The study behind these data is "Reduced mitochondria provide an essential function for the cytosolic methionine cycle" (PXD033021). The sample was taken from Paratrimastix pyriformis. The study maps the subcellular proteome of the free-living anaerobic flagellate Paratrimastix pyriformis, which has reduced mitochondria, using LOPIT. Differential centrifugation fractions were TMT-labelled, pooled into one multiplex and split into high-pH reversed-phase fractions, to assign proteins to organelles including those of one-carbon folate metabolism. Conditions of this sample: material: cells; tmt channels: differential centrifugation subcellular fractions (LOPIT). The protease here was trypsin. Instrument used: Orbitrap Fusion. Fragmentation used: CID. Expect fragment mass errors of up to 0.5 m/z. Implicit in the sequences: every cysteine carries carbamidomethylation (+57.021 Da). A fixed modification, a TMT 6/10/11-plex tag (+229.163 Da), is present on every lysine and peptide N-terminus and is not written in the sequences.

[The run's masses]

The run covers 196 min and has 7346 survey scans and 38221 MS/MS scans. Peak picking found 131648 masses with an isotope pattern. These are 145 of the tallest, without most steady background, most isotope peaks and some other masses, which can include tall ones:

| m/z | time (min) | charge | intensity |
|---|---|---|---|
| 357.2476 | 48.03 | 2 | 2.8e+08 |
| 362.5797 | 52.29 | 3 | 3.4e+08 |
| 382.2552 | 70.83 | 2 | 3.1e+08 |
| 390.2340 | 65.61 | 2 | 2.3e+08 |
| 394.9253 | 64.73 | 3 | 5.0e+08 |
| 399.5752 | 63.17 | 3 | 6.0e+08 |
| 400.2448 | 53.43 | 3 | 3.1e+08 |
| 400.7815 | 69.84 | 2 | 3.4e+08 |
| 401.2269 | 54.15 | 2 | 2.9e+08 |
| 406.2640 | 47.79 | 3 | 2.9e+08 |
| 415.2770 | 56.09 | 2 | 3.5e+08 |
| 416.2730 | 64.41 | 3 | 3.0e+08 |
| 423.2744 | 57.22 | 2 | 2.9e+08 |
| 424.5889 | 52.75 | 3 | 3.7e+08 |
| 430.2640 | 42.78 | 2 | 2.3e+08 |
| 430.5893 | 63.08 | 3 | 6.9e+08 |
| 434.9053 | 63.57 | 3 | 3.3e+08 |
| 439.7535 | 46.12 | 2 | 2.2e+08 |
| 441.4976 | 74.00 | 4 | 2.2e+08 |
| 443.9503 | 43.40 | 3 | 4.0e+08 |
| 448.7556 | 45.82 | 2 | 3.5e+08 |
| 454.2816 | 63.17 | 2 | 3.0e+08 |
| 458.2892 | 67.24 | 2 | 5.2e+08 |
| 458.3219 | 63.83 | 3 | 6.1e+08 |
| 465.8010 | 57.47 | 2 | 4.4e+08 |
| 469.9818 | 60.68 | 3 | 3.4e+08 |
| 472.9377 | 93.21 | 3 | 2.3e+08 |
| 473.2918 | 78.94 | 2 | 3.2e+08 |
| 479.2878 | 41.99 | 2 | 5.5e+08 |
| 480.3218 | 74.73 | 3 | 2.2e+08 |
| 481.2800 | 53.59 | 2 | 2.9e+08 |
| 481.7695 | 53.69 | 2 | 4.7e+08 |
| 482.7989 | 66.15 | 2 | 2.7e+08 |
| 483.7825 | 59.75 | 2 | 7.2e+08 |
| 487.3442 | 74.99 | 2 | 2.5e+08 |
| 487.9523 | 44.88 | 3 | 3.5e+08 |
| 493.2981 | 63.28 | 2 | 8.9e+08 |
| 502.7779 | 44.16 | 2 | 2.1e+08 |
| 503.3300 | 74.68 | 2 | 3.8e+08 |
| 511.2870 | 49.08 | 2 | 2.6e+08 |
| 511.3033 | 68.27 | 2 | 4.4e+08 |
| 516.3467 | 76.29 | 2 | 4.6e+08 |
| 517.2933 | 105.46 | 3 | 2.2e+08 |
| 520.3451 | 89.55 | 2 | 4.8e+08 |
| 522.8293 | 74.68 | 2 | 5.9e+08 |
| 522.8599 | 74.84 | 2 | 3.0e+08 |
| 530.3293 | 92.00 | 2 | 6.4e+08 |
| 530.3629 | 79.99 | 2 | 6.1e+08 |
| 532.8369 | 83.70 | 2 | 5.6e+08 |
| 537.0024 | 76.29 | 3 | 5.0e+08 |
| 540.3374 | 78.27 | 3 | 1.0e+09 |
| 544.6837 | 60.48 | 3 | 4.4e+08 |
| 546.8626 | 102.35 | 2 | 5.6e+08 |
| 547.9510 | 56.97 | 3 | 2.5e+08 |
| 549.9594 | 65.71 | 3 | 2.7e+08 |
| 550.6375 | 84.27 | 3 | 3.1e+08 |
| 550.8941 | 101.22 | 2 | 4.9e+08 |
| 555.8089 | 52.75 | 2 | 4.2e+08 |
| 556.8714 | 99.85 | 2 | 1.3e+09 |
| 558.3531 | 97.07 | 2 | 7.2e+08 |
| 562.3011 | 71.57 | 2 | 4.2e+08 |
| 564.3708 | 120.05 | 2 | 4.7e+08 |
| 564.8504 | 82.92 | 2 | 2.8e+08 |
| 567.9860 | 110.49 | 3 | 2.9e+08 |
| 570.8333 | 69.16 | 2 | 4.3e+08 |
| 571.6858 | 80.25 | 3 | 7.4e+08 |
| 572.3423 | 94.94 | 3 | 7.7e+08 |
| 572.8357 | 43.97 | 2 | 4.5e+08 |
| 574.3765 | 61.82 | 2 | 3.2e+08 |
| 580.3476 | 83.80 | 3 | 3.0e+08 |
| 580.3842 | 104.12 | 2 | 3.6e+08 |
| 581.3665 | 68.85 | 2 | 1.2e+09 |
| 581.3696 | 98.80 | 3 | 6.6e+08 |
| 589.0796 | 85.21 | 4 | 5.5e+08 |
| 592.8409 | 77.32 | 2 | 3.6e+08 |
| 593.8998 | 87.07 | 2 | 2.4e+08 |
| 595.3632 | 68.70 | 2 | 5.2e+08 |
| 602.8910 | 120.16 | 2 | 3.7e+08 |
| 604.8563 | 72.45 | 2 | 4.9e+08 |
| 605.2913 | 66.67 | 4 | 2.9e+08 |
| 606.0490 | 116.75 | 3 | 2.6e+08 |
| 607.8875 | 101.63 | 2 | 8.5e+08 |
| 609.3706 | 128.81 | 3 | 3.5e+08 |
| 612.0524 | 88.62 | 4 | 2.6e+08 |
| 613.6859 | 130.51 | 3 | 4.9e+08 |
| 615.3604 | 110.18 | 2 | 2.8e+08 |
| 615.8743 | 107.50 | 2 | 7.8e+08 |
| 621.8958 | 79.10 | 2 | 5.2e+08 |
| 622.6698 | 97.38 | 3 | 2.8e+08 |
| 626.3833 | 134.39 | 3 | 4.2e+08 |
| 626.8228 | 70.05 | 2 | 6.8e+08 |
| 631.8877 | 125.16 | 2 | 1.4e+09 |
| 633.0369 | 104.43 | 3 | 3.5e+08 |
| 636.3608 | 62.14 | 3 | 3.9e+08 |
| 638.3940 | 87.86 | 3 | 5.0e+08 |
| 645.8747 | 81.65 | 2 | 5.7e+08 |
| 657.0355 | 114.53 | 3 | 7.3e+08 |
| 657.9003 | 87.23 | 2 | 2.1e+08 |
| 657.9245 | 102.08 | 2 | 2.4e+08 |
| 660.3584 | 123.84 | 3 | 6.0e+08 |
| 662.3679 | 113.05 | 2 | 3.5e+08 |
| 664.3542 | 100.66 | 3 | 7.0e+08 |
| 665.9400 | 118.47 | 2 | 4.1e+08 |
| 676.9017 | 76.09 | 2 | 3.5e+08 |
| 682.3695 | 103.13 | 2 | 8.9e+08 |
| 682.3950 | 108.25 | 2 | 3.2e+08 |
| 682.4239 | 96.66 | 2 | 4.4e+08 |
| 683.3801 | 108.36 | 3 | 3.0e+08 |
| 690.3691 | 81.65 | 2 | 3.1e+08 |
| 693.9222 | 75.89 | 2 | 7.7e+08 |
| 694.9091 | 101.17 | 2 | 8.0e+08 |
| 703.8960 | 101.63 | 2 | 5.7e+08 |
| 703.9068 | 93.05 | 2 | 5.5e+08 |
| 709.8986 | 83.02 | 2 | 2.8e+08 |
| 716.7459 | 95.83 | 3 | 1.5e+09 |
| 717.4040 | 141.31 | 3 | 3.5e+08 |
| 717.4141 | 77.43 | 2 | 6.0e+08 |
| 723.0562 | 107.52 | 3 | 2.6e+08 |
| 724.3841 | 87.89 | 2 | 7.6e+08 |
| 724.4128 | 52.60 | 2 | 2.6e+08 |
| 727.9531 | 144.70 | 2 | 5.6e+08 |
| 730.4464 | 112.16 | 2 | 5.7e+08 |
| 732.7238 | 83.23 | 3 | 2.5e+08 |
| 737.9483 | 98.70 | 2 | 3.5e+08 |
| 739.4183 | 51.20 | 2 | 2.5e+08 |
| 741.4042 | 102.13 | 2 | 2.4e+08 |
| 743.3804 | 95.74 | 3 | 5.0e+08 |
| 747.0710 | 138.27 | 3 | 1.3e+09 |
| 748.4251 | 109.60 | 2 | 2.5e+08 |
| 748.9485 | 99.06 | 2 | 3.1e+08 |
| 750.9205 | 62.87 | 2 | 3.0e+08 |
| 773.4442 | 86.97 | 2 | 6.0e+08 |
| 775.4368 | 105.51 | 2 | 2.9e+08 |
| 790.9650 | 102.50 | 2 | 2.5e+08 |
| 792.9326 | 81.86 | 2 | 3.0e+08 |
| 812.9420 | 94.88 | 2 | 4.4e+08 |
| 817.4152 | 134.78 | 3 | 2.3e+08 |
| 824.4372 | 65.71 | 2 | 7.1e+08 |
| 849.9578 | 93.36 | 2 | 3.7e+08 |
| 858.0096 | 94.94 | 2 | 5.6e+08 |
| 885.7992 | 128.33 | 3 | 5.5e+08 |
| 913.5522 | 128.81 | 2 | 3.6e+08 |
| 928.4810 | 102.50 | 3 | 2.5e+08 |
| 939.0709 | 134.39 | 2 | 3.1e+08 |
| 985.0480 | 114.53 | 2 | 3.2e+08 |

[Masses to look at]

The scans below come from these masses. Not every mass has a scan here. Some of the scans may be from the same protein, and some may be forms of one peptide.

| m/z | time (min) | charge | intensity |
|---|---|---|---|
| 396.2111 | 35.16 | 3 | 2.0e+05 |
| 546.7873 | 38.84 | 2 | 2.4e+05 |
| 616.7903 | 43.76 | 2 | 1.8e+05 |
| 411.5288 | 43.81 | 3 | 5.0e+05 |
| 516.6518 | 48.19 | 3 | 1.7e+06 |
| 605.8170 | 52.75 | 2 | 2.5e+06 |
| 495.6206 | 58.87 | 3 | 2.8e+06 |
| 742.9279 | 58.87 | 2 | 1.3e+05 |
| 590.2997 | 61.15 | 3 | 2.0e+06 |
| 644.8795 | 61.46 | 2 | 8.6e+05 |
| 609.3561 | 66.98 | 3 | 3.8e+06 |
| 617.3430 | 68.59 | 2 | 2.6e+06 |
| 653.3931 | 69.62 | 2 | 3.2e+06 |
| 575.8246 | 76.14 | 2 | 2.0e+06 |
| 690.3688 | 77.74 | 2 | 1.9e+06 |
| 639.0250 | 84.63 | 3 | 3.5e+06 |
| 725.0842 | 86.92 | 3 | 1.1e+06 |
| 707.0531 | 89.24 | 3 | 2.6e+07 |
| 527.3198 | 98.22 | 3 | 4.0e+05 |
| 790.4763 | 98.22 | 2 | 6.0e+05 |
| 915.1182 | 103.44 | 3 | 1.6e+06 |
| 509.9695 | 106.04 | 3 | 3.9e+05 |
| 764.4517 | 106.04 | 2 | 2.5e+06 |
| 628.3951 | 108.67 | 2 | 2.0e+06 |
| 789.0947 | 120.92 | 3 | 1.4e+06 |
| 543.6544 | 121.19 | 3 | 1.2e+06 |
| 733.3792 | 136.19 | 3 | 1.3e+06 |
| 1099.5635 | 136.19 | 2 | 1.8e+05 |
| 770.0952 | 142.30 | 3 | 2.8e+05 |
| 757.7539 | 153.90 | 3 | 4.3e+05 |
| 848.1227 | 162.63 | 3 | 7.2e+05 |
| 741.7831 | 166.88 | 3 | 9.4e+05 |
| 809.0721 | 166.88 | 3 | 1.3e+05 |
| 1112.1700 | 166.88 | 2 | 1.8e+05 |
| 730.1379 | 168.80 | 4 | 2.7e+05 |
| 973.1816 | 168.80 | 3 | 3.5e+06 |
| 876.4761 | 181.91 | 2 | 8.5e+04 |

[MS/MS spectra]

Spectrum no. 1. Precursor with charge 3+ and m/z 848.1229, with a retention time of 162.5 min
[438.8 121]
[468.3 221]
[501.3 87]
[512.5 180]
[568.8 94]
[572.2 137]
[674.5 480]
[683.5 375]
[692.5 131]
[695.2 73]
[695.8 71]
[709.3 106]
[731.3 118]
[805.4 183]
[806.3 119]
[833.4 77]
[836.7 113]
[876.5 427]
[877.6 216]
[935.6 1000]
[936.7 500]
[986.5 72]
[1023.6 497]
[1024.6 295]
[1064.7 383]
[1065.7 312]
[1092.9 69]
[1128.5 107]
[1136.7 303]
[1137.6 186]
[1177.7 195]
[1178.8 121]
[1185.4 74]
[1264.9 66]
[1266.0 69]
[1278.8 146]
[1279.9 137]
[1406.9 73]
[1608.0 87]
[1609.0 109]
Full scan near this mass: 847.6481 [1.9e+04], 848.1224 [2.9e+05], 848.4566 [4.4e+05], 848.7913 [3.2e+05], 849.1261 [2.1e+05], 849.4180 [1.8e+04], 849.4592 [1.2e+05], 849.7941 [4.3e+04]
First choice: FDEALAFIQTLEPEHAAAALR [0.99]
Peak labels:
438.8: b6²⁺
468.3: y9²⁺
501.3: y5
512.5: b7²⁺
674.5: b10-H2O²⁺ or b4-H2O
683.5: b10²⁺
692.5: b4
709.3: y7
805.4: b5
806.3: b5 iso1
876.5: b6
877.6: b6 iso1
935.6: y9
936.7: y9 iso1
1023.6: b7
1024.6: b7 iso1
1064.7: y10
1065.7: y10 iso1
1092.9: b18²⁺
1128.5: b19²⁺
1136.7: b8
1137.6: b8 iso1
1177.7: y11
1178.8: y11 iso1
1264.9: b9
1278.8: y12
1279.9: y12 iso1
1406.9: y13
1608.0: b12

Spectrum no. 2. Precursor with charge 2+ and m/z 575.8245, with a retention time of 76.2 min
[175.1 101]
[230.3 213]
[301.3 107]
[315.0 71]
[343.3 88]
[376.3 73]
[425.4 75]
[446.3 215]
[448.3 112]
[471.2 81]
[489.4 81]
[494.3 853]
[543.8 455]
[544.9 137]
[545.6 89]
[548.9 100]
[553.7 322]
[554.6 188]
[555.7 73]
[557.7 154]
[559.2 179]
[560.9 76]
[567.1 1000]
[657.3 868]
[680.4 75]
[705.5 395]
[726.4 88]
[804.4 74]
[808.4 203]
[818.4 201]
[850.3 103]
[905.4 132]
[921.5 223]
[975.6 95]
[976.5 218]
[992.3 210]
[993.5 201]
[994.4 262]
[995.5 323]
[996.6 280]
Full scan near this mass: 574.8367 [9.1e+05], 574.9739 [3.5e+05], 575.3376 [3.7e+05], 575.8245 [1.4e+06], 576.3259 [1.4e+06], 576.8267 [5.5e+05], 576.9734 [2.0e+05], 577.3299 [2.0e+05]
First choice: LQADFTAR [0.98]
Peak labels:
175.1: y1
343.3: b1
471.2: b2
494.3: y4
567.1: precursor-H2O²⁺
657.3: b4
680.4: y6
804.4: b5
808.4: y7
905.4: b6
976.5: b7

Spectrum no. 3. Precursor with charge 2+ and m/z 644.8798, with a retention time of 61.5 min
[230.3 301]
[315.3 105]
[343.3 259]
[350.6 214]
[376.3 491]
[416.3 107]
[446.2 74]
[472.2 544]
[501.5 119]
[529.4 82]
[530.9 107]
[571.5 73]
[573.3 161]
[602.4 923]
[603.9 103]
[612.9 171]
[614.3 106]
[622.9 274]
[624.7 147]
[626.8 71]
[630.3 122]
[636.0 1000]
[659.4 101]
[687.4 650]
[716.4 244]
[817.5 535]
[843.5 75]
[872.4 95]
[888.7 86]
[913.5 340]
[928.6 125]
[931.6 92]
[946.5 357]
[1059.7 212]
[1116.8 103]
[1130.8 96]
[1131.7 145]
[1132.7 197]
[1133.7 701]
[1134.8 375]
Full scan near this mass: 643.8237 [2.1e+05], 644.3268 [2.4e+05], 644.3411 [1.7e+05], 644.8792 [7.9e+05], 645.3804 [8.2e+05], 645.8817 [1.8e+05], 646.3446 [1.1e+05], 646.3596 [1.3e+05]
First choice: LETNPEK [0.98]
Peak labels:
315.3: a1
343.3: b1
376.3: y1
472.2: b2
573.3: b3
602.4: y3
636.0: precursor-H2O²⁺
659.4: a4
687.4: b4
716.4: y4
817.5: y5
913.5: b6
928.6: y6-H2O
946.5: y6

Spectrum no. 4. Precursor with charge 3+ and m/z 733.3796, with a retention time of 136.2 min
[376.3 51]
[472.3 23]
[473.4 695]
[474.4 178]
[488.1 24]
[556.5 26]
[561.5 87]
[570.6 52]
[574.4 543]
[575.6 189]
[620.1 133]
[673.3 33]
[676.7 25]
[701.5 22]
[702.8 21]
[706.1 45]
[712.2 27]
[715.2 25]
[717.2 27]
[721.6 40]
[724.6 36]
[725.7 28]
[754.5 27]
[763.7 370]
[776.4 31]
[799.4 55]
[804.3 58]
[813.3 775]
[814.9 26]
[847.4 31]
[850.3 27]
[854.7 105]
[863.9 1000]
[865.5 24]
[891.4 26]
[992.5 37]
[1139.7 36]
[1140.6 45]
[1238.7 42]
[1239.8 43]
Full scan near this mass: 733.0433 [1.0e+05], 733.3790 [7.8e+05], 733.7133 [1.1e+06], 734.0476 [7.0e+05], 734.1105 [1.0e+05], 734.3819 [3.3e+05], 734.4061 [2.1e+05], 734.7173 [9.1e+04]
First choice: CWSLDTFVDDGVTPK [0.99]
Peak labels:
376.3: y1
473.4: y2
474.4: y2 iso1
556.5: y3-H2O
561.5: b7-H2O²⁺
574.4: y3
620.1: b8²⁺
712.2: y11²⁺
754.5: b11-H2O²⁺
763.7: b11²⁺
776.4: b4
813.3: b12²⁺
854.7: b13-H2O²⁺
863.9: b13²⁺
891.4: b5
992.5: b6
1139.7: b7
1238.7: b8

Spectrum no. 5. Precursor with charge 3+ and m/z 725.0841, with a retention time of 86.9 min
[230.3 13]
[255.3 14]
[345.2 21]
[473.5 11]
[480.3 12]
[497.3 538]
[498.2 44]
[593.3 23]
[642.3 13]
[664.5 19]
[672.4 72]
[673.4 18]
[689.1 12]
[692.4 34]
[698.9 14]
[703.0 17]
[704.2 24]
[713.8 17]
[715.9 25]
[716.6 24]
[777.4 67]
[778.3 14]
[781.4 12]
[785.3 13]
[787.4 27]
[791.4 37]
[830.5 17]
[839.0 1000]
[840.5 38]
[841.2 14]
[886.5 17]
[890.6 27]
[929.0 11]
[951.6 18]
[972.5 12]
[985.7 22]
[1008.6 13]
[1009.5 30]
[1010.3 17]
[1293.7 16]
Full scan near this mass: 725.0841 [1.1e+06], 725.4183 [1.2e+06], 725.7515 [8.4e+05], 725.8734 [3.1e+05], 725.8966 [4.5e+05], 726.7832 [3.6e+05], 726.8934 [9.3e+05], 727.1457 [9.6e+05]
First choice: SYLVVVGQEKDPQPR [0.95]
Peak labels:
497.3: y4
498.2: y4 iso1
593.3: b3
692.4: b4
791.4: b5
839.0: b11²⁺
890.6: b6

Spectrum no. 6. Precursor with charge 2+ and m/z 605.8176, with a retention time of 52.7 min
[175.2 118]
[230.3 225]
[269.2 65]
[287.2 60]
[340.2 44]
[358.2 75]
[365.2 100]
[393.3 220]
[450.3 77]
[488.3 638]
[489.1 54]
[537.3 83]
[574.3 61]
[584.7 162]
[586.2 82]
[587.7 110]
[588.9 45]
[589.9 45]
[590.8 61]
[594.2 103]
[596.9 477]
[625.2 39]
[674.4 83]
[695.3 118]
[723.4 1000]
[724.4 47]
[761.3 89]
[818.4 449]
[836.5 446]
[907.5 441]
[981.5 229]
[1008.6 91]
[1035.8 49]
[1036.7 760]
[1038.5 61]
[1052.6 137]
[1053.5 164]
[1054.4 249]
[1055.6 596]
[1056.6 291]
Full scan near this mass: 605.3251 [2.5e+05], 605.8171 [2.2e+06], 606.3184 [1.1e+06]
First choice: YGSGELAER [0.99]
Peak labels:
175.2: y1
287.2: y2-NH3
358.2: y3-NH3
365.2: a1
393.3: b1
450.3: b2
488.3: y4
489.1: y4 iso1
537.3: b3
594.2: b4
596.9: precursor-H2O²⁺
674.4: y6
723.4: b5
724.4: b5 iso1
761.3: y7
818.4: y8
836.5: b6
907.5: b7
1036.7: b8

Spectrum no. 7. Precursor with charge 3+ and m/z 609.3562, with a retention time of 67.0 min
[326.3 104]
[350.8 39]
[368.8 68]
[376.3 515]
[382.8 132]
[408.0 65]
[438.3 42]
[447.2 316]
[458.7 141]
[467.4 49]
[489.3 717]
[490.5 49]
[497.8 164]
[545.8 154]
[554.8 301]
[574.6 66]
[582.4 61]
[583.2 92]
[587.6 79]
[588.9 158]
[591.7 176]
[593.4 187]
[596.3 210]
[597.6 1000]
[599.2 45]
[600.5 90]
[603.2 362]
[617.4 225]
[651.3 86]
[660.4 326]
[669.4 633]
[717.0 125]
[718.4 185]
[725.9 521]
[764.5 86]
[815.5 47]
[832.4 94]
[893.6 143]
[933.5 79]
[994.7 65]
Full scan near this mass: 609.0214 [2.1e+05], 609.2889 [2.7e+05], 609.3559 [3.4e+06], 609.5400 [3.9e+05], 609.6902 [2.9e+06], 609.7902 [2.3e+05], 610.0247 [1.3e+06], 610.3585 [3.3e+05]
First choice: AHVNIETNTQLK [0.99]
Peak labels:
326.3: b4²⁺
376.3: y1
382.8: b5²⁺
447.2: b6²⁺
458.7: y6-NH3²⁺ or y6-H2O²⁺
467.4: y6²⁺
489.3: y2
490.5: y2 iso1
497.8: b7²⁺
545.8: b8-H2O²⁺
554.8: b8²⁺
596.3: b9-H2O²⁺
603.2: precursor-H2O³⁺
617.4: y3
651.3: b4
660.4: b10-H2O²⁺
669.4: b10²⁺
717.0: b11-H2O²⁺
718.4: y4
725.9: b11²⁺
764.5: b5
815.5: y5-NH3
832.4: y5
893.6: b6
933.5: y6

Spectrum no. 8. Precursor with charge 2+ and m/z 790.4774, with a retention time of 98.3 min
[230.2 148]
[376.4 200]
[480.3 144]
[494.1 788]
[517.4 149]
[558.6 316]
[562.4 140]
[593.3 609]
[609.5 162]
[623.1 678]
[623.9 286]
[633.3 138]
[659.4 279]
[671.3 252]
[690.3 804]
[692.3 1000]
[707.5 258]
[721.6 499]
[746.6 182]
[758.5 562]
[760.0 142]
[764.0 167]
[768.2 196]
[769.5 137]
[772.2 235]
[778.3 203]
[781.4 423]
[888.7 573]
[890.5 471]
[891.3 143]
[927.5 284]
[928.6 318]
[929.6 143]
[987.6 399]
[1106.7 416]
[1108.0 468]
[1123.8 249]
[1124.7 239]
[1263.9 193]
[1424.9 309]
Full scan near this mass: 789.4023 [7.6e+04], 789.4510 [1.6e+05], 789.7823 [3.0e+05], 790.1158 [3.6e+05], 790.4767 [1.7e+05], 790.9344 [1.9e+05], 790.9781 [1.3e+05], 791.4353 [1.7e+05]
Compared with scan 5, the neutral mass is about 593.29 Da lighter. Recurring here: scan 5's b3, b4 and b6.
First choice: SYLVVVGQEK [0.99]
Peak labels:
376.4: y1
480.3: b2
494.1: y7²⁺
593.3: b3
633.3: y3
690.3: y4
692.3: b4
781.4: precursor-H2O²⁺
888.7: y6
890.5: b6
891.3: b6 iso1
987.6: y7
1263.9: y9

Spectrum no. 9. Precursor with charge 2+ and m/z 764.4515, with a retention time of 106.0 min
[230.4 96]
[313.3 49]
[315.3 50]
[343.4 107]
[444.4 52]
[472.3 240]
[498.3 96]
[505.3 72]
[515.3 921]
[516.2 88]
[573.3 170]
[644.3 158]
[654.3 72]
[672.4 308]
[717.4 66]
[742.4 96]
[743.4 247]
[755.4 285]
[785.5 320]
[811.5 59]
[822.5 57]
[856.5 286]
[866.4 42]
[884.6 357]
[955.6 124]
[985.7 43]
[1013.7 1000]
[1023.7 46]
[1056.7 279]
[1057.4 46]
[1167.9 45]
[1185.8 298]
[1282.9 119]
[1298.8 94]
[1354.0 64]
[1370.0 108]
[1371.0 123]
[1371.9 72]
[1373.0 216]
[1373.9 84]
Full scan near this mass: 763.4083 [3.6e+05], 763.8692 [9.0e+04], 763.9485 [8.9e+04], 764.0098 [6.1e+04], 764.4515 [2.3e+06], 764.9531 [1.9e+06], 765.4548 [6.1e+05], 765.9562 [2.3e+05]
First choice: LETVLVEPSGVR [0.99]
Peak labels:
313.3: y3-H2O
315.3: a1
343.4: b1
444.4: a2
472.3: b2
498.3: y5-NH3
515.3: y5
516.2: y5 iso1
573.3: b3
644.3: y6
654.3: b4-H2O
672.4: b4
743.4: y7
755.4: precursor-H2O²⁺
785.5: b5
856.5: y8
884.6: b6
955.6: y9
985.7: a7
1013.7: b7
1056.7: y10
1185.8: y11
1354.0: b11

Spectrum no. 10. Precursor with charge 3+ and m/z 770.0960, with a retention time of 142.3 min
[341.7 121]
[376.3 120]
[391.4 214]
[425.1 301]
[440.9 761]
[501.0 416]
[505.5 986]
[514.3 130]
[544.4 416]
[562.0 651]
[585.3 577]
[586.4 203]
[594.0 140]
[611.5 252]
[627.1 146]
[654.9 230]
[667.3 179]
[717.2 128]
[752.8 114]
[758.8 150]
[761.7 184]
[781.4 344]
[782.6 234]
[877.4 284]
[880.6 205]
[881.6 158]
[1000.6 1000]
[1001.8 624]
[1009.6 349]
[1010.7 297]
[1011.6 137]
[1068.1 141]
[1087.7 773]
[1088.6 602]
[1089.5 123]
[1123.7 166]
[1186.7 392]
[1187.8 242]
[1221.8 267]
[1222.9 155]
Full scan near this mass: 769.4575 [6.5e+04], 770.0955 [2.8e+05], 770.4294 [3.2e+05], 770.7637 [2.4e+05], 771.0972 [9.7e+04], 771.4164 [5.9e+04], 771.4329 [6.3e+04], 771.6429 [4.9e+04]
First choice: NAVAPVVELVSPFEAMHLR [0.99]
Peak labels:
391.4: b6²⁺
425.1: y3
501.0: y8²⁺
505.5: b8²⁺
514.3: b3
544.4: y9²⁺
562.0: b9²⁺
585.3: b4
586.4: b4 iso1
594.0: y10²⁺
611.5: b10²⁺
654.9: b11²⁺
781.4: b6
877.4: b15²⁺
880.6: b7
1000.6: y8
1009.6: b8
1087.7: y9
1088.6: y9 iso1
1186.7: y10
1187.8: y10 iso1
1221.8: b10
1222.9: b10 iso1

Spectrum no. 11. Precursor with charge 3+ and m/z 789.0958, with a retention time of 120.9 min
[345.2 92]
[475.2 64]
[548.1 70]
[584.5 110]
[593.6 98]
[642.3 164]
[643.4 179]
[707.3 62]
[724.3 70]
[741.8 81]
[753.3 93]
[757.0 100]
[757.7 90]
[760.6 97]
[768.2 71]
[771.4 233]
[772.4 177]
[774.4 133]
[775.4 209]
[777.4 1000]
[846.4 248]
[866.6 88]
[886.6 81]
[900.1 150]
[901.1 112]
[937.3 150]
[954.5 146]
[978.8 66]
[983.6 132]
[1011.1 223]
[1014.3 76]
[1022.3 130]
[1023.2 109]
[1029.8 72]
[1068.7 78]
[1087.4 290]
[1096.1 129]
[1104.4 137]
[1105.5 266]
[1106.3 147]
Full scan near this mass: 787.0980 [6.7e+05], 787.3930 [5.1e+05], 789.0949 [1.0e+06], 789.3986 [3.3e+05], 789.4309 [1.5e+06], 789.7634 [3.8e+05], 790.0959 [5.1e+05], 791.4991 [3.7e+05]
First choice: DISTEAPFTQYLTLRPQR [0.90]
Peak labels:
345.2: b1
475.2: y11³⁺
741.8: b11²⁺
760.6: y12²⁺
775.4: b5
846.4: b6
954.5: y16²⁺
983.6: b15²⁺
1011.1: y17²⁺
1029.8: y8-NH3
1096.1: b17²⁺

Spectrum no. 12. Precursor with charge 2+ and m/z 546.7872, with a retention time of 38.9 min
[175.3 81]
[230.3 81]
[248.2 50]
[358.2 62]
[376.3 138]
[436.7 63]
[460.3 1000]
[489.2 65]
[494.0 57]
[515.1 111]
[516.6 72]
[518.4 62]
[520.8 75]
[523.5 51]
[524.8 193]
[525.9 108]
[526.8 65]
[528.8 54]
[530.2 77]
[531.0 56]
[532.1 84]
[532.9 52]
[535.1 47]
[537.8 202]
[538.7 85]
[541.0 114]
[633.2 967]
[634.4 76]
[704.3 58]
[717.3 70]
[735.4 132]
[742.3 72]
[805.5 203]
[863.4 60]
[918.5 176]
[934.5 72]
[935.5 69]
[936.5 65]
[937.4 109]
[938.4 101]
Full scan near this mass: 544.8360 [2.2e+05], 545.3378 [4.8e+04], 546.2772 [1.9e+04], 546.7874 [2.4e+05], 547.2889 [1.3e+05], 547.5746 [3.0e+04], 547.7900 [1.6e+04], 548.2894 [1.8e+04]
First choice: QCDATLR [0.40]; QCDATIR [0.40]
Mass alone cannot separate the I and L versions.
Peak labels for the leading candidate:
175.3: y1
358.2: b1
460.3: y4
518.4: b2
537.8: precursor-H2O²⁺
633.2: b3
634.4: b3 iso1
704.3: b4
717.3: y6-H2O
735.4: y6
805.5: b5
918.5: b6

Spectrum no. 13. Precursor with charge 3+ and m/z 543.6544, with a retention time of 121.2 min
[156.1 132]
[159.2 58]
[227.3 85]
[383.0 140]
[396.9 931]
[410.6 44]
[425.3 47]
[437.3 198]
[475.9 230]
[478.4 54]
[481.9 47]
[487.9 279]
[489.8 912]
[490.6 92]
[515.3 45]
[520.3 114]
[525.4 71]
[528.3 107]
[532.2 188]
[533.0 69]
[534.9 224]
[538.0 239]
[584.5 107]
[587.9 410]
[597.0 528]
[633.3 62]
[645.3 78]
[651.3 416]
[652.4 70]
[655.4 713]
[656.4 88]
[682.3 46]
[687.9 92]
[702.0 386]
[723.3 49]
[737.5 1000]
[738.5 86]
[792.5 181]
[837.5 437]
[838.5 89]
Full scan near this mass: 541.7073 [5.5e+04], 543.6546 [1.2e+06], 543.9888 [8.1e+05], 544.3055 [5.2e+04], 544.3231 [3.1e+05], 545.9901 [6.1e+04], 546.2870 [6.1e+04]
First choice: ALGLAHWITPLAH [0.99]
Peak labels:
156.1: y1
159.2: immonium W
396.9: b6²⁺
437.3: y4
487.9: y8²⁺
489.8: b7²⁺
520.3: y5-H2O
584.5: b4
587.9: b9-H2O²⁺
597.0: b9²⁺
633.3: y6-H2O
645.3: b10²⁺
651.3: y6
652.4: y6 iso1
655.4: b5
656.4: b5 iso1
702.0: b11²⁺
737.5: b12²⁺
792.5: b6
837.5: y7
838.5: y7 iso1

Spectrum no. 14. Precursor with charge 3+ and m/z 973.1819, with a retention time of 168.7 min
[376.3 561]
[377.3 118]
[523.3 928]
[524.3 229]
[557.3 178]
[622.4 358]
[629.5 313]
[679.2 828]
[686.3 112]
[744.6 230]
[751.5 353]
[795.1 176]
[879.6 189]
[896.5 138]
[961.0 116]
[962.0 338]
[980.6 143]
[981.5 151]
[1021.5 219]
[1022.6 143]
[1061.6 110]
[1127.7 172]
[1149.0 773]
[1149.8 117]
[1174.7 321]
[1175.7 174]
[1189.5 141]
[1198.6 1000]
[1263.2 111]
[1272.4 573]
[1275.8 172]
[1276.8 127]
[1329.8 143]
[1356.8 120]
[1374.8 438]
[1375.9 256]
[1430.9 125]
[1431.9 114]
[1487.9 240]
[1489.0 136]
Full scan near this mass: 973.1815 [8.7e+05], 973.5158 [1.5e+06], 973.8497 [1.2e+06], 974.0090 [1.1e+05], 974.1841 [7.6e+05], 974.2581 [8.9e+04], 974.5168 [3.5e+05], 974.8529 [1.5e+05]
First choice: DLVECTGGLTVLTDSFTQEVFK [0.99]
Peak labels:
376.3: y1
377.3: y1 iso1
523.3: y2
524.3: y2 iso1
557.3: b3
622.4: y3
679.2: b11-H2O²⁺
686.3: b4
744.6: b12²⁺
751.5: y4
795.1: b13²⁺
879.6: y5
980.6: y6
1061.6: b8
1127.7: y7
1149.0: b19²⁺
1174.7: b9
1175.7: b9 iso1
1275.8: b10
1276.8: b10 iso1
1329.8: y9
1356.8: b11-H2O
1374.8: b11
1375.9: b11 iso1
1430.9: y10
1431.9: y10 iso1
1487.9: b12
1489.0: b12 iso1

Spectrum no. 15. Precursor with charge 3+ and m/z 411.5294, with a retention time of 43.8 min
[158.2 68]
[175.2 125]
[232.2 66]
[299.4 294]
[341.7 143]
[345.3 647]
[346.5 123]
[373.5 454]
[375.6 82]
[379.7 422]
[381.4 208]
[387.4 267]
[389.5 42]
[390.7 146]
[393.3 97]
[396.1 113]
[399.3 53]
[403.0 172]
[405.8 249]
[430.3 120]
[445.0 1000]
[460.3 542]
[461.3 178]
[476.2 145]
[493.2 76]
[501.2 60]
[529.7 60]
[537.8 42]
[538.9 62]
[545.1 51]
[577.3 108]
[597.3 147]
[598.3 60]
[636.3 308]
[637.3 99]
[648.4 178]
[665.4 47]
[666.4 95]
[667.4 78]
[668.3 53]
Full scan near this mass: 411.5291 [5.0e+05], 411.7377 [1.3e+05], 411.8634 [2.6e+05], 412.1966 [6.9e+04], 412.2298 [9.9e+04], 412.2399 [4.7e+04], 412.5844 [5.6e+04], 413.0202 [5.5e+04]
First choice: DMCHDLGR [0.99]
Peak labels:
158.2: y1-NH3
175.2: y1
232.2: y2
299.4: y5²⁺
345.3: y3 or b1
387.4: b4²⁺
405.8: precursor-H2O³⁺
445.0: y7²⁺ or b5²⁺
460.3: y4
461.3: y4 iso1
476.2: b2
501.2: b6²⁺
529.7: b7²⁺
597.3: y5
598.3: y5 iso1
636.3: b3
637.3: b3 iso1

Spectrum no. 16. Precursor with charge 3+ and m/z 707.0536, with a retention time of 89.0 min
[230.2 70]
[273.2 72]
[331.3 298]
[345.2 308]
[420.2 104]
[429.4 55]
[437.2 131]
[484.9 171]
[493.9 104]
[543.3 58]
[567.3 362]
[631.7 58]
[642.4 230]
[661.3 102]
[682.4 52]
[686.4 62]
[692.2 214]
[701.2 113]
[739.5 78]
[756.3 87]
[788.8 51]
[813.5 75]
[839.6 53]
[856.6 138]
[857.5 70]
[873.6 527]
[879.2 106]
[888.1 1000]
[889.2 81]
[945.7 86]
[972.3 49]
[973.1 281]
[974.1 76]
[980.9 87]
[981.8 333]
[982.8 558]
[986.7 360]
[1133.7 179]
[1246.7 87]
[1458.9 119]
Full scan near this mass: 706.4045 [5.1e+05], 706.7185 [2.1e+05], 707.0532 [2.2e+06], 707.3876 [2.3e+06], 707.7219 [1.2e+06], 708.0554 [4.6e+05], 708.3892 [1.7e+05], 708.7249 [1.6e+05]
First choice: DPTVNTEFLPDKER [0.99]
Peak labels:
331.3: y3²⁺
345.2: b1
429.4: b6²⁺
437.2: y5²⁺
484.9: b7-H2O²⁺
493.9: b7²⁺ or y6²⁺
543.3: b3
567.3: b8²⁺ or y7²⁺
642.4: b4
661.3: y3
682.4: y9²⁺
701.2: precursor-H2O³⁺
756.3: b5
788.8: y11²⁺
856.6: y5-NH3
873.6: y5
879.2: y13-H2O²⁺
888.1: y13²⁺
973.1: b13²⁺
986.7: y6
1133.7: y7 or b8
1246.7: b9
1458.9: b11

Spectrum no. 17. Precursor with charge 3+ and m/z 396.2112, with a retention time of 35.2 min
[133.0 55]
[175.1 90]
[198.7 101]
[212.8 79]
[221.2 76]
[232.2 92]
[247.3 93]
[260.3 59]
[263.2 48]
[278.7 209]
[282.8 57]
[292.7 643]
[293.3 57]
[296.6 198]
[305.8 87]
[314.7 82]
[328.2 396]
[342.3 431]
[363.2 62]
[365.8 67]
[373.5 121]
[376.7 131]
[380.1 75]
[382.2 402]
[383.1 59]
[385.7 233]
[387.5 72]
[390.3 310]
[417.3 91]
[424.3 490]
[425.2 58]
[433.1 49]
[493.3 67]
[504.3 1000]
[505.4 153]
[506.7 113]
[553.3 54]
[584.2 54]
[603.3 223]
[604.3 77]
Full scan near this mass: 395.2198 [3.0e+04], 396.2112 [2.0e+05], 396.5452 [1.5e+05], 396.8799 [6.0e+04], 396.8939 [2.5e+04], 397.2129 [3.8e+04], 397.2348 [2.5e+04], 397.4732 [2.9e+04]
First choice: GHCVSLER [0.98]
Peak labels:
175.1: y1
212.8: b2²⁺
292.7: b3²⁺
342.3: b4²⁺
376.7: b5-H2O²⁺
382.2: y6²⁺
385.7: b5²⁺
390.3: precursor-H2O³⁺
417.3: y3
424.3: b2
425.2: b2 iso1
504.3: y4
505.4: y4 iso1
506.7: b7²⁺
584.2: b3
603.3: y5
604.3: y5 iso1

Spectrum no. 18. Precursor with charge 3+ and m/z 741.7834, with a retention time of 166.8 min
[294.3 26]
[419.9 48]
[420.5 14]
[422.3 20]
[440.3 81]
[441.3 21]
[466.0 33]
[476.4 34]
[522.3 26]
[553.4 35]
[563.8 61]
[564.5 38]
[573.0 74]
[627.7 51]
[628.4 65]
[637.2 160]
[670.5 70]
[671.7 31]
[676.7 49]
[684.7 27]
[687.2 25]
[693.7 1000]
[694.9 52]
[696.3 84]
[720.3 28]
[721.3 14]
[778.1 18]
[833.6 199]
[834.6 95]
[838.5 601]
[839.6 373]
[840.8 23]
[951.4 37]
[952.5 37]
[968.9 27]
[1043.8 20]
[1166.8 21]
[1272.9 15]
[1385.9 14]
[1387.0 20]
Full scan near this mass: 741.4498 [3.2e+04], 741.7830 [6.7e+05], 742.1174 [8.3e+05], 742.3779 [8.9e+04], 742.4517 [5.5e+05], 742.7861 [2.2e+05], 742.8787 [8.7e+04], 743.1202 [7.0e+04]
First choice: YTLLLPLTQLPAPEGVLR [0.90]
Peak labels:
419.9: y8²⁺
637.2: b9²⁺
670.5: y6
693.7: b10²⁺
696.3: y13²⁺
720.3: b4
721.3: b4 iso1
833.6: b5
834.6: b5 iso1
838.5: y8
839.6: y8 iso1
951.4: y9
1043.8: b7
1272.9: b9
1385.9: b10

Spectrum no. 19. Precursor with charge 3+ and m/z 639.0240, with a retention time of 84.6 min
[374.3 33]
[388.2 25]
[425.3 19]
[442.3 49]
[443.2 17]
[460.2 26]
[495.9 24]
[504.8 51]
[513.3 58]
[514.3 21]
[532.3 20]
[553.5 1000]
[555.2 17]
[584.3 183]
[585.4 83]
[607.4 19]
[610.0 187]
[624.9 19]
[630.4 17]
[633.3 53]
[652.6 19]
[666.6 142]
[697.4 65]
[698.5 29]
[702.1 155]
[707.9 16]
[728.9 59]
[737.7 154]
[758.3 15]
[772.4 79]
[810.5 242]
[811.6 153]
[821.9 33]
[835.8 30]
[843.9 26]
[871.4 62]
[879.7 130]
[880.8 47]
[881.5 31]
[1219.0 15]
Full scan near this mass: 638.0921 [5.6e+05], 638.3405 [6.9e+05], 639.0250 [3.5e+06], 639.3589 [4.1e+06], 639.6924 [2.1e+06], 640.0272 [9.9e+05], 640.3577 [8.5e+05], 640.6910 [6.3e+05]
First choice: YRPESAGDLIAAPVAR [0.99]
Peak labels:
388.2: b4²⁺
442.3: y4
443.2: y4 iso1
495.9: b7²⁺
513.3: y5
514.3: y5 iso1
553.5: b8²⁺
584.3: y6
585.4: y6 iso1
610.0: b9²⁺
633.3: precursor-H2O³⁺
666.6: b10²⁺
697.4: y7
698.5: y7 iso1
702.1: b11²⁺
737.7: b12²⁺
810.5: y8
811.6: y8 iso1

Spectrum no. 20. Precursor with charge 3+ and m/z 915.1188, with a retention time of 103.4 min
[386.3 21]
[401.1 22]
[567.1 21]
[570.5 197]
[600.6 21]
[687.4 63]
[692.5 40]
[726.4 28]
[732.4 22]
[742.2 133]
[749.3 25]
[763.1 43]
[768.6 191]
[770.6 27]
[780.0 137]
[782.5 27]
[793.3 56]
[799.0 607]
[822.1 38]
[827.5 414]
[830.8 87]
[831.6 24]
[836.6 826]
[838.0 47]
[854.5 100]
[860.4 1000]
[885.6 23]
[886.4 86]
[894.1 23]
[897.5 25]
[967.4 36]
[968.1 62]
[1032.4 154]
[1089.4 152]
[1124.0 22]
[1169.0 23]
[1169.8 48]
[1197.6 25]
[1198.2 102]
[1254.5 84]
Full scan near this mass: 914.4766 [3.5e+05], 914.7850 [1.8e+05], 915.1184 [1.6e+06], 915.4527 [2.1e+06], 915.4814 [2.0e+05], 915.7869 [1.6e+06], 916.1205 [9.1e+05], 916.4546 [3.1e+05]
First choice: THNAEKPFVCQYENCGLAF [0.99]
Peak labels:
567.1: y5
570.5: b6²⁺
692.5: b8²⁺
742.2: b9²⁺
780.0: b15³⁺
782.5: b5
799.0: b16³⁺
822.1: b10²⁺
830.8: b17-H2O³⁺ or b17-NH3³⁺
836.6: b17³⁺
854.5: b18-H2O³⁺ or b18-NH3³⁺
860.4: b18³⁺
886.4: b11²⁺
967.4: b12²⁺
1032.4: b13²⁺
1089.4: b14²⁺
1169.0: b15²⁺
1197.6: b16²⁺
1254.5: b17²⁺

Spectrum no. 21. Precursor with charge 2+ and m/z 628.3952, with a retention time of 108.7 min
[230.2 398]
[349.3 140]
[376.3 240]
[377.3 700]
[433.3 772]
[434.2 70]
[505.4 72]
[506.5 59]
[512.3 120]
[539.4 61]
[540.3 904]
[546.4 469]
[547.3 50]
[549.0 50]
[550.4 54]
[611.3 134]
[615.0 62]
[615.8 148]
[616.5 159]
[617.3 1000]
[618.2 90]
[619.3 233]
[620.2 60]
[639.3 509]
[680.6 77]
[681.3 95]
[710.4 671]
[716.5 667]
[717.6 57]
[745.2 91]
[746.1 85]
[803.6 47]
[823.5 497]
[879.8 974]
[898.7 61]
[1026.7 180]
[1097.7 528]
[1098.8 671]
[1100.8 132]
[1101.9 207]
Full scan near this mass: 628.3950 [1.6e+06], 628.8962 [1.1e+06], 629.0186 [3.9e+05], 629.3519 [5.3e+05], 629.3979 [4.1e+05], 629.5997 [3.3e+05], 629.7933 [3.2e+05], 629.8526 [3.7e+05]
First choice: FYVALGK [0.99]
Peak labels:
349.3: a1
376.3: y1
377.3: b1
433.3: y2
434.2: y2 iso1
512.3: a2
540.3: b2
546.4: y3
547.3: y3 iso1
611.3: a3
617.3: y4
618.2: y4 iso1
619.3: precursor-H2O²⁺
639.3: b3
710.4: b4
716.5: y5
717.6: y5 iso1
823.5: b5

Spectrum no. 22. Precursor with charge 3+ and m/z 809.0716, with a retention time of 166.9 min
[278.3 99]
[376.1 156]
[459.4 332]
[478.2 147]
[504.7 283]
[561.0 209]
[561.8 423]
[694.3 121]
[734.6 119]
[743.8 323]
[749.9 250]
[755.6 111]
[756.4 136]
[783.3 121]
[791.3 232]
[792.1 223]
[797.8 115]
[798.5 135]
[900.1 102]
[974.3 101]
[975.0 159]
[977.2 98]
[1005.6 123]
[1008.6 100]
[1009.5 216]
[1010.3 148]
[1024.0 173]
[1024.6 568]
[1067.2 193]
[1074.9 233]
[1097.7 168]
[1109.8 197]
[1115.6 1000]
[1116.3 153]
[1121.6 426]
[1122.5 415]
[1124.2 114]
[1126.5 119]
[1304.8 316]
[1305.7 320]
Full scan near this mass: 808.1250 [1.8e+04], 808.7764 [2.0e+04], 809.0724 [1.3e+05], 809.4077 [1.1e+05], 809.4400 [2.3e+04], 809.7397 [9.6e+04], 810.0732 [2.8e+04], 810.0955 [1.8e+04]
First choice: SPYTLCGLPEDQPLFVTVC [0.90]
Peak labels:
278.3: y2
478.2: y4
791.3: b5
975.0: b15²⁺
1008.6: b7
1024.0: b16²⁺
1074.9: b17²⁺
1121.6: b8
1124.2: b18²⁺
1304.8: y11
1305.7: y11 iso1

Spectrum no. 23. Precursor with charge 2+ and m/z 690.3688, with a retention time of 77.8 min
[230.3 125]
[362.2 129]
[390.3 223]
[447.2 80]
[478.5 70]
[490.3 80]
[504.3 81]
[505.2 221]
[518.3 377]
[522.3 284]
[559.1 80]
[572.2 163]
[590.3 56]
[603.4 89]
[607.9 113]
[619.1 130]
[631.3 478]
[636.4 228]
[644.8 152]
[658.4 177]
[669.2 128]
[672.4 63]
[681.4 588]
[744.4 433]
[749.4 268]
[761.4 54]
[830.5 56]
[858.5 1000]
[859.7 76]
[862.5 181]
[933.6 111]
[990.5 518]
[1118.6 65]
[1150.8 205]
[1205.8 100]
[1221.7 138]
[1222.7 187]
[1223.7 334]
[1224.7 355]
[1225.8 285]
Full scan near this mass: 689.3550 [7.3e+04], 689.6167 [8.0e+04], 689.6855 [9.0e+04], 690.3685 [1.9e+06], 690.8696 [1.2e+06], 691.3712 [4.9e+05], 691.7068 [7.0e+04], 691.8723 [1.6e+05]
First choice: CGAILNPYSR [0.99]
Peak labels:
362.2: a1
390.3: b1
447.2: b2
490.3: a3
504.3: y4-H2O
505.2: y4-NH3
518.3: b3
522.3: y4
603.4: a4
631.3: b4
636.4: y5
681.4: precursor-H2O²⁺
744.4: b5
749.4: y6
830.5: a6
858.5: b6
862.5: y7
933.6: y8
990.5: y9
1118.6: b8

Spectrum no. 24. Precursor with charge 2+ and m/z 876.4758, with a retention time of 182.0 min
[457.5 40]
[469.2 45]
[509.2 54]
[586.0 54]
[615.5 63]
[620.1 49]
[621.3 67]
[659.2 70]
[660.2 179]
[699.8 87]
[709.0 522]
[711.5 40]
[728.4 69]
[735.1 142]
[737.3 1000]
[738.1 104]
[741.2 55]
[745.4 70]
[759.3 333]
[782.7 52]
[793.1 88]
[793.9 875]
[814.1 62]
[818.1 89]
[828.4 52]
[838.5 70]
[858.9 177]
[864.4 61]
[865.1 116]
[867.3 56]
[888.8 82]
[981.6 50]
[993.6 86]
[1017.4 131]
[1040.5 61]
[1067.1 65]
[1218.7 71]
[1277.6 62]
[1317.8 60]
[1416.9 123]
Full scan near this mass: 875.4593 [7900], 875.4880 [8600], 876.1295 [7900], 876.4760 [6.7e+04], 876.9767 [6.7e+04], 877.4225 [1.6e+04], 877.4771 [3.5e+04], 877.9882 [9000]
First choice: GLLFVEEGDQVGLF [0.90]
Peak labels:
660.2: b4 or y6-H2O
735.1: y7
741.2: b5-H2O
759.3: b5
864.4: y8
867.3: precursor-H2O²⁺
993.6: y9
1017.4: b7
1416.9: b11

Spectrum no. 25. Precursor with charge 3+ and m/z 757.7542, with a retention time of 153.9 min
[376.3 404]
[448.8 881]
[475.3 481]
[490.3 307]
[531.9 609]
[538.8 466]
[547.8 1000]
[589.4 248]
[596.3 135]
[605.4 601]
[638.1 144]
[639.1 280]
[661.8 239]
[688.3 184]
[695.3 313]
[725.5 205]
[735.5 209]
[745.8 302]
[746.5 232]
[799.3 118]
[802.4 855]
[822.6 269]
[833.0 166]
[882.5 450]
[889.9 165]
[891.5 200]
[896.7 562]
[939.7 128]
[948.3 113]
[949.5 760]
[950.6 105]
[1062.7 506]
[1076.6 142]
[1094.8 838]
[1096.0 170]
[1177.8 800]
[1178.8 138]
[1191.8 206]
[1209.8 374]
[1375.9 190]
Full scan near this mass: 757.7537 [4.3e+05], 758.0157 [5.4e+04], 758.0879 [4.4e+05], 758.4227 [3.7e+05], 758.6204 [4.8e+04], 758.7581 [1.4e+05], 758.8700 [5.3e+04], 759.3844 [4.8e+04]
First choice: SVTN[Deamidated]GIFIDPTPPLVDLSR [0.80]
Peak labels:
448.8: y8²⁺
490.3: y4
547.8: y10²⁺
589.4: y5
605.4: y11²⁺
638.1: b10²⁺
661.8: y12²⁺
688.3: b11²⁺
735.5: y13²⁺
802.4: b6
833.0: b14-H2O²⁺
882.5: b15-H2O²⁺
891.5: b15²⁺
896.7: y8
949.5: b16²⁺ or b7
1062.7: b8
1076.6: y10-H2O
1094.8: y10
1177.8: b9
1178.8: b9 iso1
1209.8: y11
1375.9: b11

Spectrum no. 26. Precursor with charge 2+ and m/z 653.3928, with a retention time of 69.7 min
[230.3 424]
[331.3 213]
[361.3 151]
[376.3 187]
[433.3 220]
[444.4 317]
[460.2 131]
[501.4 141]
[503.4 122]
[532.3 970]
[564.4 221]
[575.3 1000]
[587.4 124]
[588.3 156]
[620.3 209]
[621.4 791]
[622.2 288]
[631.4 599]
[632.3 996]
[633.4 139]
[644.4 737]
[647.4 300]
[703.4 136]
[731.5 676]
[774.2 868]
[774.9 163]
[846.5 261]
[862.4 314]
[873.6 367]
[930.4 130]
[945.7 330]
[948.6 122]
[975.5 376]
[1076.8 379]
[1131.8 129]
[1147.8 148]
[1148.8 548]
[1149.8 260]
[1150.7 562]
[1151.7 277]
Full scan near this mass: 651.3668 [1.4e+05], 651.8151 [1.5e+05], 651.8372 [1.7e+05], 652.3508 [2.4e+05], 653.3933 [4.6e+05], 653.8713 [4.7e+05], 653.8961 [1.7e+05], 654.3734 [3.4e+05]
First choice: TLGSADVGK [0.99]
Peak labels:
331.3: b1
376.3: y1
433.3: y2
444.4: b2
501.4: b3
532.3: y3
588.3: b4
644.4: precursor-H2O²⁺
647.4: y4
774.2: b6
862.4: y7
873.6: b7
930.4: b8
975.5: y8

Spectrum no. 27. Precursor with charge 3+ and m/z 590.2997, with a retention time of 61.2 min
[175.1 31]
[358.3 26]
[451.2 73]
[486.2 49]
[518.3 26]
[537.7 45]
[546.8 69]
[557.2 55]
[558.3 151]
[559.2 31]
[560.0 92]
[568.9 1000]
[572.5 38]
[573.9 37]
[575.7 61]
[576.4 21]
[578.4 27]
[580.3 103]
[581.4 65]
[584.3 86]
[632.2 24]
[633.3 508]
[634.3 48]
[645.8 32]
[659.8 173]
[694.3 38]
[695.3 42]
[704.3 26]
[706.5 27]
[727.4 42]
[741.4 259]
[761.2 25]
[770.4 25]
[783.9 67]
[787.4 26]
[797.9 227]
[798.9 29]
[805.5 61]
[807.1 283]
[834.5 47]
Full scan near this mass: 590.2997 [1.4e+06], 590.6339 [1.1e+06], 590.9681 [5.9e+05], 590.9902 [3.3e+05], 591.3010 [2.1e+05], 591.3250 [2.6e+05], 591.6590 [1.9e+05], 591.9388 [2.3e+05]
First choice: QCDATLRDEYIR [0.99]
Peak labels:
175.1: y1
358.3: b1
451.2: y3
518.3: b2
537.7: b7²⁺
560.0: y9-H2O²⁺
568.9: y9²⁺
580.3: y4
584.3: precursor-H2O³⁺
633.3: b3
634.3: b3 iso1
659.8: b9²⁺
695.3: y5
704.3: b4
706.5: y11²⁺
741.4: b10²⁺
787.4: b5-H2O
797.9: b11²⁺
805.5: b5

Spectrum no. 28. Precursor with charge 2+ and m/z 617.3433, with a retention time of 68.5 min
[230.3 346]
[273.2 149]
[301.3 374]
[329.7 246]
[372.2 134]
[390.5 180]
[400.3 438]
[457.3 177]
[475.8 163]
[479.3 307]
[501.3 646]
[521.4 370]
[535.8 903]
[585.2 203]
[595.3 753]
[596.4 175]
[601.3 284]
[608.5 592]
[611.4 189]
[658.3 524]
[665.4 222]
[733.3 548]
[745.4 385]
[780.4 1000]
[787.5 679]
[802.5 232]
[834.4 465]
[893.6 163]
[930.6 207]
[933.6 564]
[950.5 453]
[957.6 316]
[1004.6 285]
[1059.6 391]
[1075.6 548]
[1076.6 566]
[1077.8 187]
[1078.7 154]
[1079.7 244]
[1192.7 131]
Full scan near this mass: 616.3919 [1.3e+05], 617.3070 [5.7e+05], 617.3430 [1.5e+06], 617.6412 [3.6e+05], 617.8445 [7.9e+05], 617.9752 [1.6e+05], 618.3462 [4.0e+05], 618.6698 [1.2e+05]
First choice: AVTPFGQER [0.99]
Peak labels:
273.2: a1
301.3: b1
372.2: a2
400.3: b2
501.3: b3
608.5: precursor-H2O²⁺
733.3: y6
745.4: b5
802.5: b6
834.4: y7
930.6: b7
933.6: y8
1059.6: b8

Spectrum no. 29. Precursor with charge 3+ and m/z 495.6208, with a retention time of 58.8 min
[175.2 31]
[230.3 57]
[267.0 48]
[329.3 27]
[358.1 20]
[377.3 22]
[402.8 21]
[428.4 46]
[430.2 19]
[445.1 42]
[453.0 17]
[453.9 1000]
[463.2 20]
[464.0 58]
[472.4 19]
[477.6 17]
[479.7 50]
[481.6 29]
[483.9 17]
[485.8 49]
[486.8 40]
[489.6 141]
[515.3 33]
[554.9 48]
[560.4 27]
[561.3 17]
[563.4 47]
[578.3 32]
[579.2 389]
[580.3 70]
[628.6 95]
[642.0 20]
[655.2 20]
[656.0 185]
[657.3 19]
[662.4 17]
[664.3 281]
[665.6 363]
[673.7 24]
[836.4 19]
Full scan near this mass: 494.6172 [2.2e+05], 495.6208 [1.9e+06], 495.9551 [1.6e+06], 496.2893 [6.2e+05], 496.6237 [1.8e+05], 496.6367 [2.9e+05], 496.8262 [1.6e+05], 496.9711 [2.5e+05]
First choice: FSDSSSLKR [0.95]
Peak labels:
175.2: y1
453.9: y6²⁺
489.6: precursor-H2O³⁺
515.3: y2-NH3
554.9: y8²⁺
579.2: b3
580.3: b3 iso1
656.0: b8²⁺

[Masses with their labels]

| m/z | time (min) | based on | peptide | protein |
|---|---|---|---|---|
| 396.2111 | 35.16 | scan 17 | GHCVSLER | Protein transport protein SEC23 (A0ABQ8UF08) |
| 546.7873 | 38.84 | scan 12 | QCDATLR (only a guess) | Vacuolar protein sorting-associated protein 11 homolog (A0ABQ8UJK0), if the peptide is right |
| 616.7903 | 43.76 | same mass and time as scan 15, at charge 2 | DMCHDLGR | Thermostable carboxypeptidase 1 (A0ABQ8UWN3) |
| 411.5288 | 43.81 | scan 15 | DMCHDLGR | Thermostable carboxypeptidase 1 (A0ABQ8UWN3) |
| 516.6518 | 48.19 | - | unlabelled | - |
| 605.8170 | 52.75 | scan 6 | YGSGELAER | DNA replication licensing factor MCM5 (A0ABQ8UED9) |
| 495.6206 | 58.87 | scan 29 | FSDSSSLKR | Zinc finger protein (A0ABQ8UDX1) |
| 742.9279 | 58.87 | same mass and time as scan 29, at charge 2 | FSDSSSLKR | Zinc finger protein (A0ABQ8UDX1) |
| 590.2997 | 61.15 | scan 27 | QCDATLRDEYIR | Vacuolar protein sorting-associated protein 11 homolog (A0ABQ8UJK0) |
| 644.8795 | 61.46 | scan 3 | LETNPEK | DNA replication licensing factor MCM5 (A0ABQ8UED9) |
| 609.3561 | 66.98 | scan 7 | AHVNIETNTQLK | Protein transport protein SEC23 (A0ABQ8UF08) |
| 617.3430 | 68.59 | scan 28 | AVTPFGQER | Versican core protein (A0ABQ8UFD5) |
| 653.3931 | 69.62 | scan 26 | TLGSADVGK | DNA replication licensing factor MCM5 (A0ABQ8UED9) |
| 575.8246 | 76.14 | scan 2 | LQADFTAR | Bromodomain adjacent to zinc finger domain protein 1A (A0ABQ8UU62) |
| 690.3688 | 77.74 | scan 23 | CGAILNPYSR | Protein transport protein SEC23 (A0ABQ8UF08) |
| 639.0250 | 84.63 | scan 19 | YRPESAGDLIAAPVAR | Versican core protein (A0ABQ8UFD5) |
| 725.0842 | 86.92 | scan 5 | SYLVVVGQEKDPQPR | Vacuolar protein sorting-associated protein 11 homolog (A0ABQ8UJK0) |
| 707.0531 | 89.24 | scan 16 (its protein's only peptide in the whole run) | DPTVNTEFLPDKER | Uncharacterized protein (A0ABQ8UIJ2) (rests on one peptide) |
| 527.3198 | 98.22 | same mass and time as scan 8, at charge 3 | SYLVVVGQEK | Vacuolar protein sorting-associated protein 11 homolog (A0ABQ8UJK0) |
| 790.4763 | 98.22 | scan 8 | SYLVVVGQEK | Vacuolar protein sorting-associated protein 11 homolog (A0ABQ8UJK0) |
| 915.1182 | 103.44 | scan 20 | THNAEKPFVCQYENCGLAF | Zinc finger protein (A0ABQ8UDX1) |
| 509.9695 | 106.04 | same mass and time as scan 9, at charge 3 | LETVLVEPSGVR | Vacuolar protein sorting-associated protein 11 homolog (A0ABQ8UJK0) |
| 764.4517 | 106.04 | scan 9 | LETVLVEPSGVR | Vacuolar protein sorting-associated protein 11 homolog (A0ABQ8UJK0) |
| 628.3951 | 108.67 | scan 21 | FYVALGK | Versican core protein (A0ABQ8UFD5) |
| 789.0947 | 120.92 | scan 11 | DISTEAPFTQYLTLRPQR | Ubiquitin protein ligase (A0ABQ8UQQ8) |
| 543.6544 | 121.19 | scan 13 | ALGLAHWITPLAH | Bromodomain adjacent to zinc finger domain protein 1A (A0ABQ8UU62) |
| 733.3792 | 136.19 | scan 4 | CWSLDTFVDDGVTPK | Vacuolar protein sorting-associated protein 11 homolog (A0ABQ8UJK0) |
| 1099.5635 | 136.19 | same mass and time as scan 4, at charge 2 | CWSLDTFVDDGVTPK | Vacuolar protein sorting-associated protein 11 homolog (A0ABQ8UJK0) |
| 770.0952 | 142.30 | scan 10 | NAVAPVVELVSPFEAMHLR | Thermostable carboxypeptidase 1 (A0ABQ8UWN3) |
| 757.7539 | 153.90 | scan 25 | SVTN[Deamidated]GIFIDPTPPLVDLSR (uncertain) | Versican core protein (A0ABQ8UFD5), if the peptide is right |
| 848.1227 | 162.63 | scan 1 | FDEALAFIQTLEPEHAAAALR | Vacuolar protein sorting-associated protein 11 homolog (A0ABQ8UJK0) |
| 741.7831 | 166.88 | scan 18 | YTLLLPLTQLPAPEGVLR | Versican core protein (A0ABQ8UFD5) |
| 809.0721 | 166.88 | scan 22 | SPYTLCGLPEDQPLFVTVC | Versican core protein (A0ABQ8UFD5) |
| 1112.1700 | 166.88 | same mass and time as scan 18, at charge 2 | YTLLLPLTQLPAPEGVLR | Versican core protein (A0ABQ8UFD5) |
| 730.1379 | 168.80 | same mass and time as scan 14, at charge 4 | DLVECTGGLTVLTDSFTQEVFK | Protein transport protein SEC23 (A0ABQ8UF08) |
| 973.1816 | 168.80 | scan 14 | DLVECTGGLTVLTDSFTQEVFK | Protein transport protein SEC23 (A0ABQ8UF08) |
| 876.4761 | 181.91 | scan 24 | GLLFVEEGDQVGLF | Vacuolar protein sorting-associated protein 11 homolog (A0ABQ8UJK0) |

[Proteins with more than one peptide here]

- Scans 1, 4, 5, 8, 9, 24 and 27: 7 peptides of Vacuolar protein sorting-associated protein 11 homolog (PAPYR_4711, A0ABQ8UJK0). These scans cover residues 149-163, 251-264, 281-292, 346-360, 613-633 and 825-836 of its 1020 residues. Scan 12 may belong here too.
- Scans 2 and 13: 2 peptides of Bromodomain adjacent to zinc finger domain protein 1A (PAPYR_677, A0ABQ8UU62). These scans cover residues 111-118 and 490-502 of its 1480 residues.
- Scans 3, 6 and 26: 3 peptides of DNA replication licensing factor MCM5 (PAPYR_8295, A0ABQ8UED9). These scans cover residues 73-88 and 127-135 of its 251 residues.
- Scans 7, 14, 17 and 23: 4 peptides of Protein transport protein SEC23 (PAPYR_9636, A0ABQ8UF08). These scans cover residues 14-23, 244-255, 295-316 and 353-360 of its 697 residues.
- Scans 10 and 15: 2 peptides of Thermostable carboxypeptidase 1 (PAPYR_1350, A0ABQ8UWN3). These scans cover residues 3182-3200 and 3301-3308 of its 5050 residues.
- Scans 18, 19, 21, 22 and 28: 5 peptides of Versican core protein (PAPYR_8895, A0ABQ8UFD5). These scans cover residues 1220-1238, 1721-1727, 1778-1786, 1926-1943 and 2121-2136 of its 2615 residues. Scan 25 may belong here too.
- Scans 20 and 29: 2 peptides of Zinc finger protein (PAPYR_7036, A0ABQ8UDX1). These scans cover residues 165-173 and 241-259 of its 635 residues.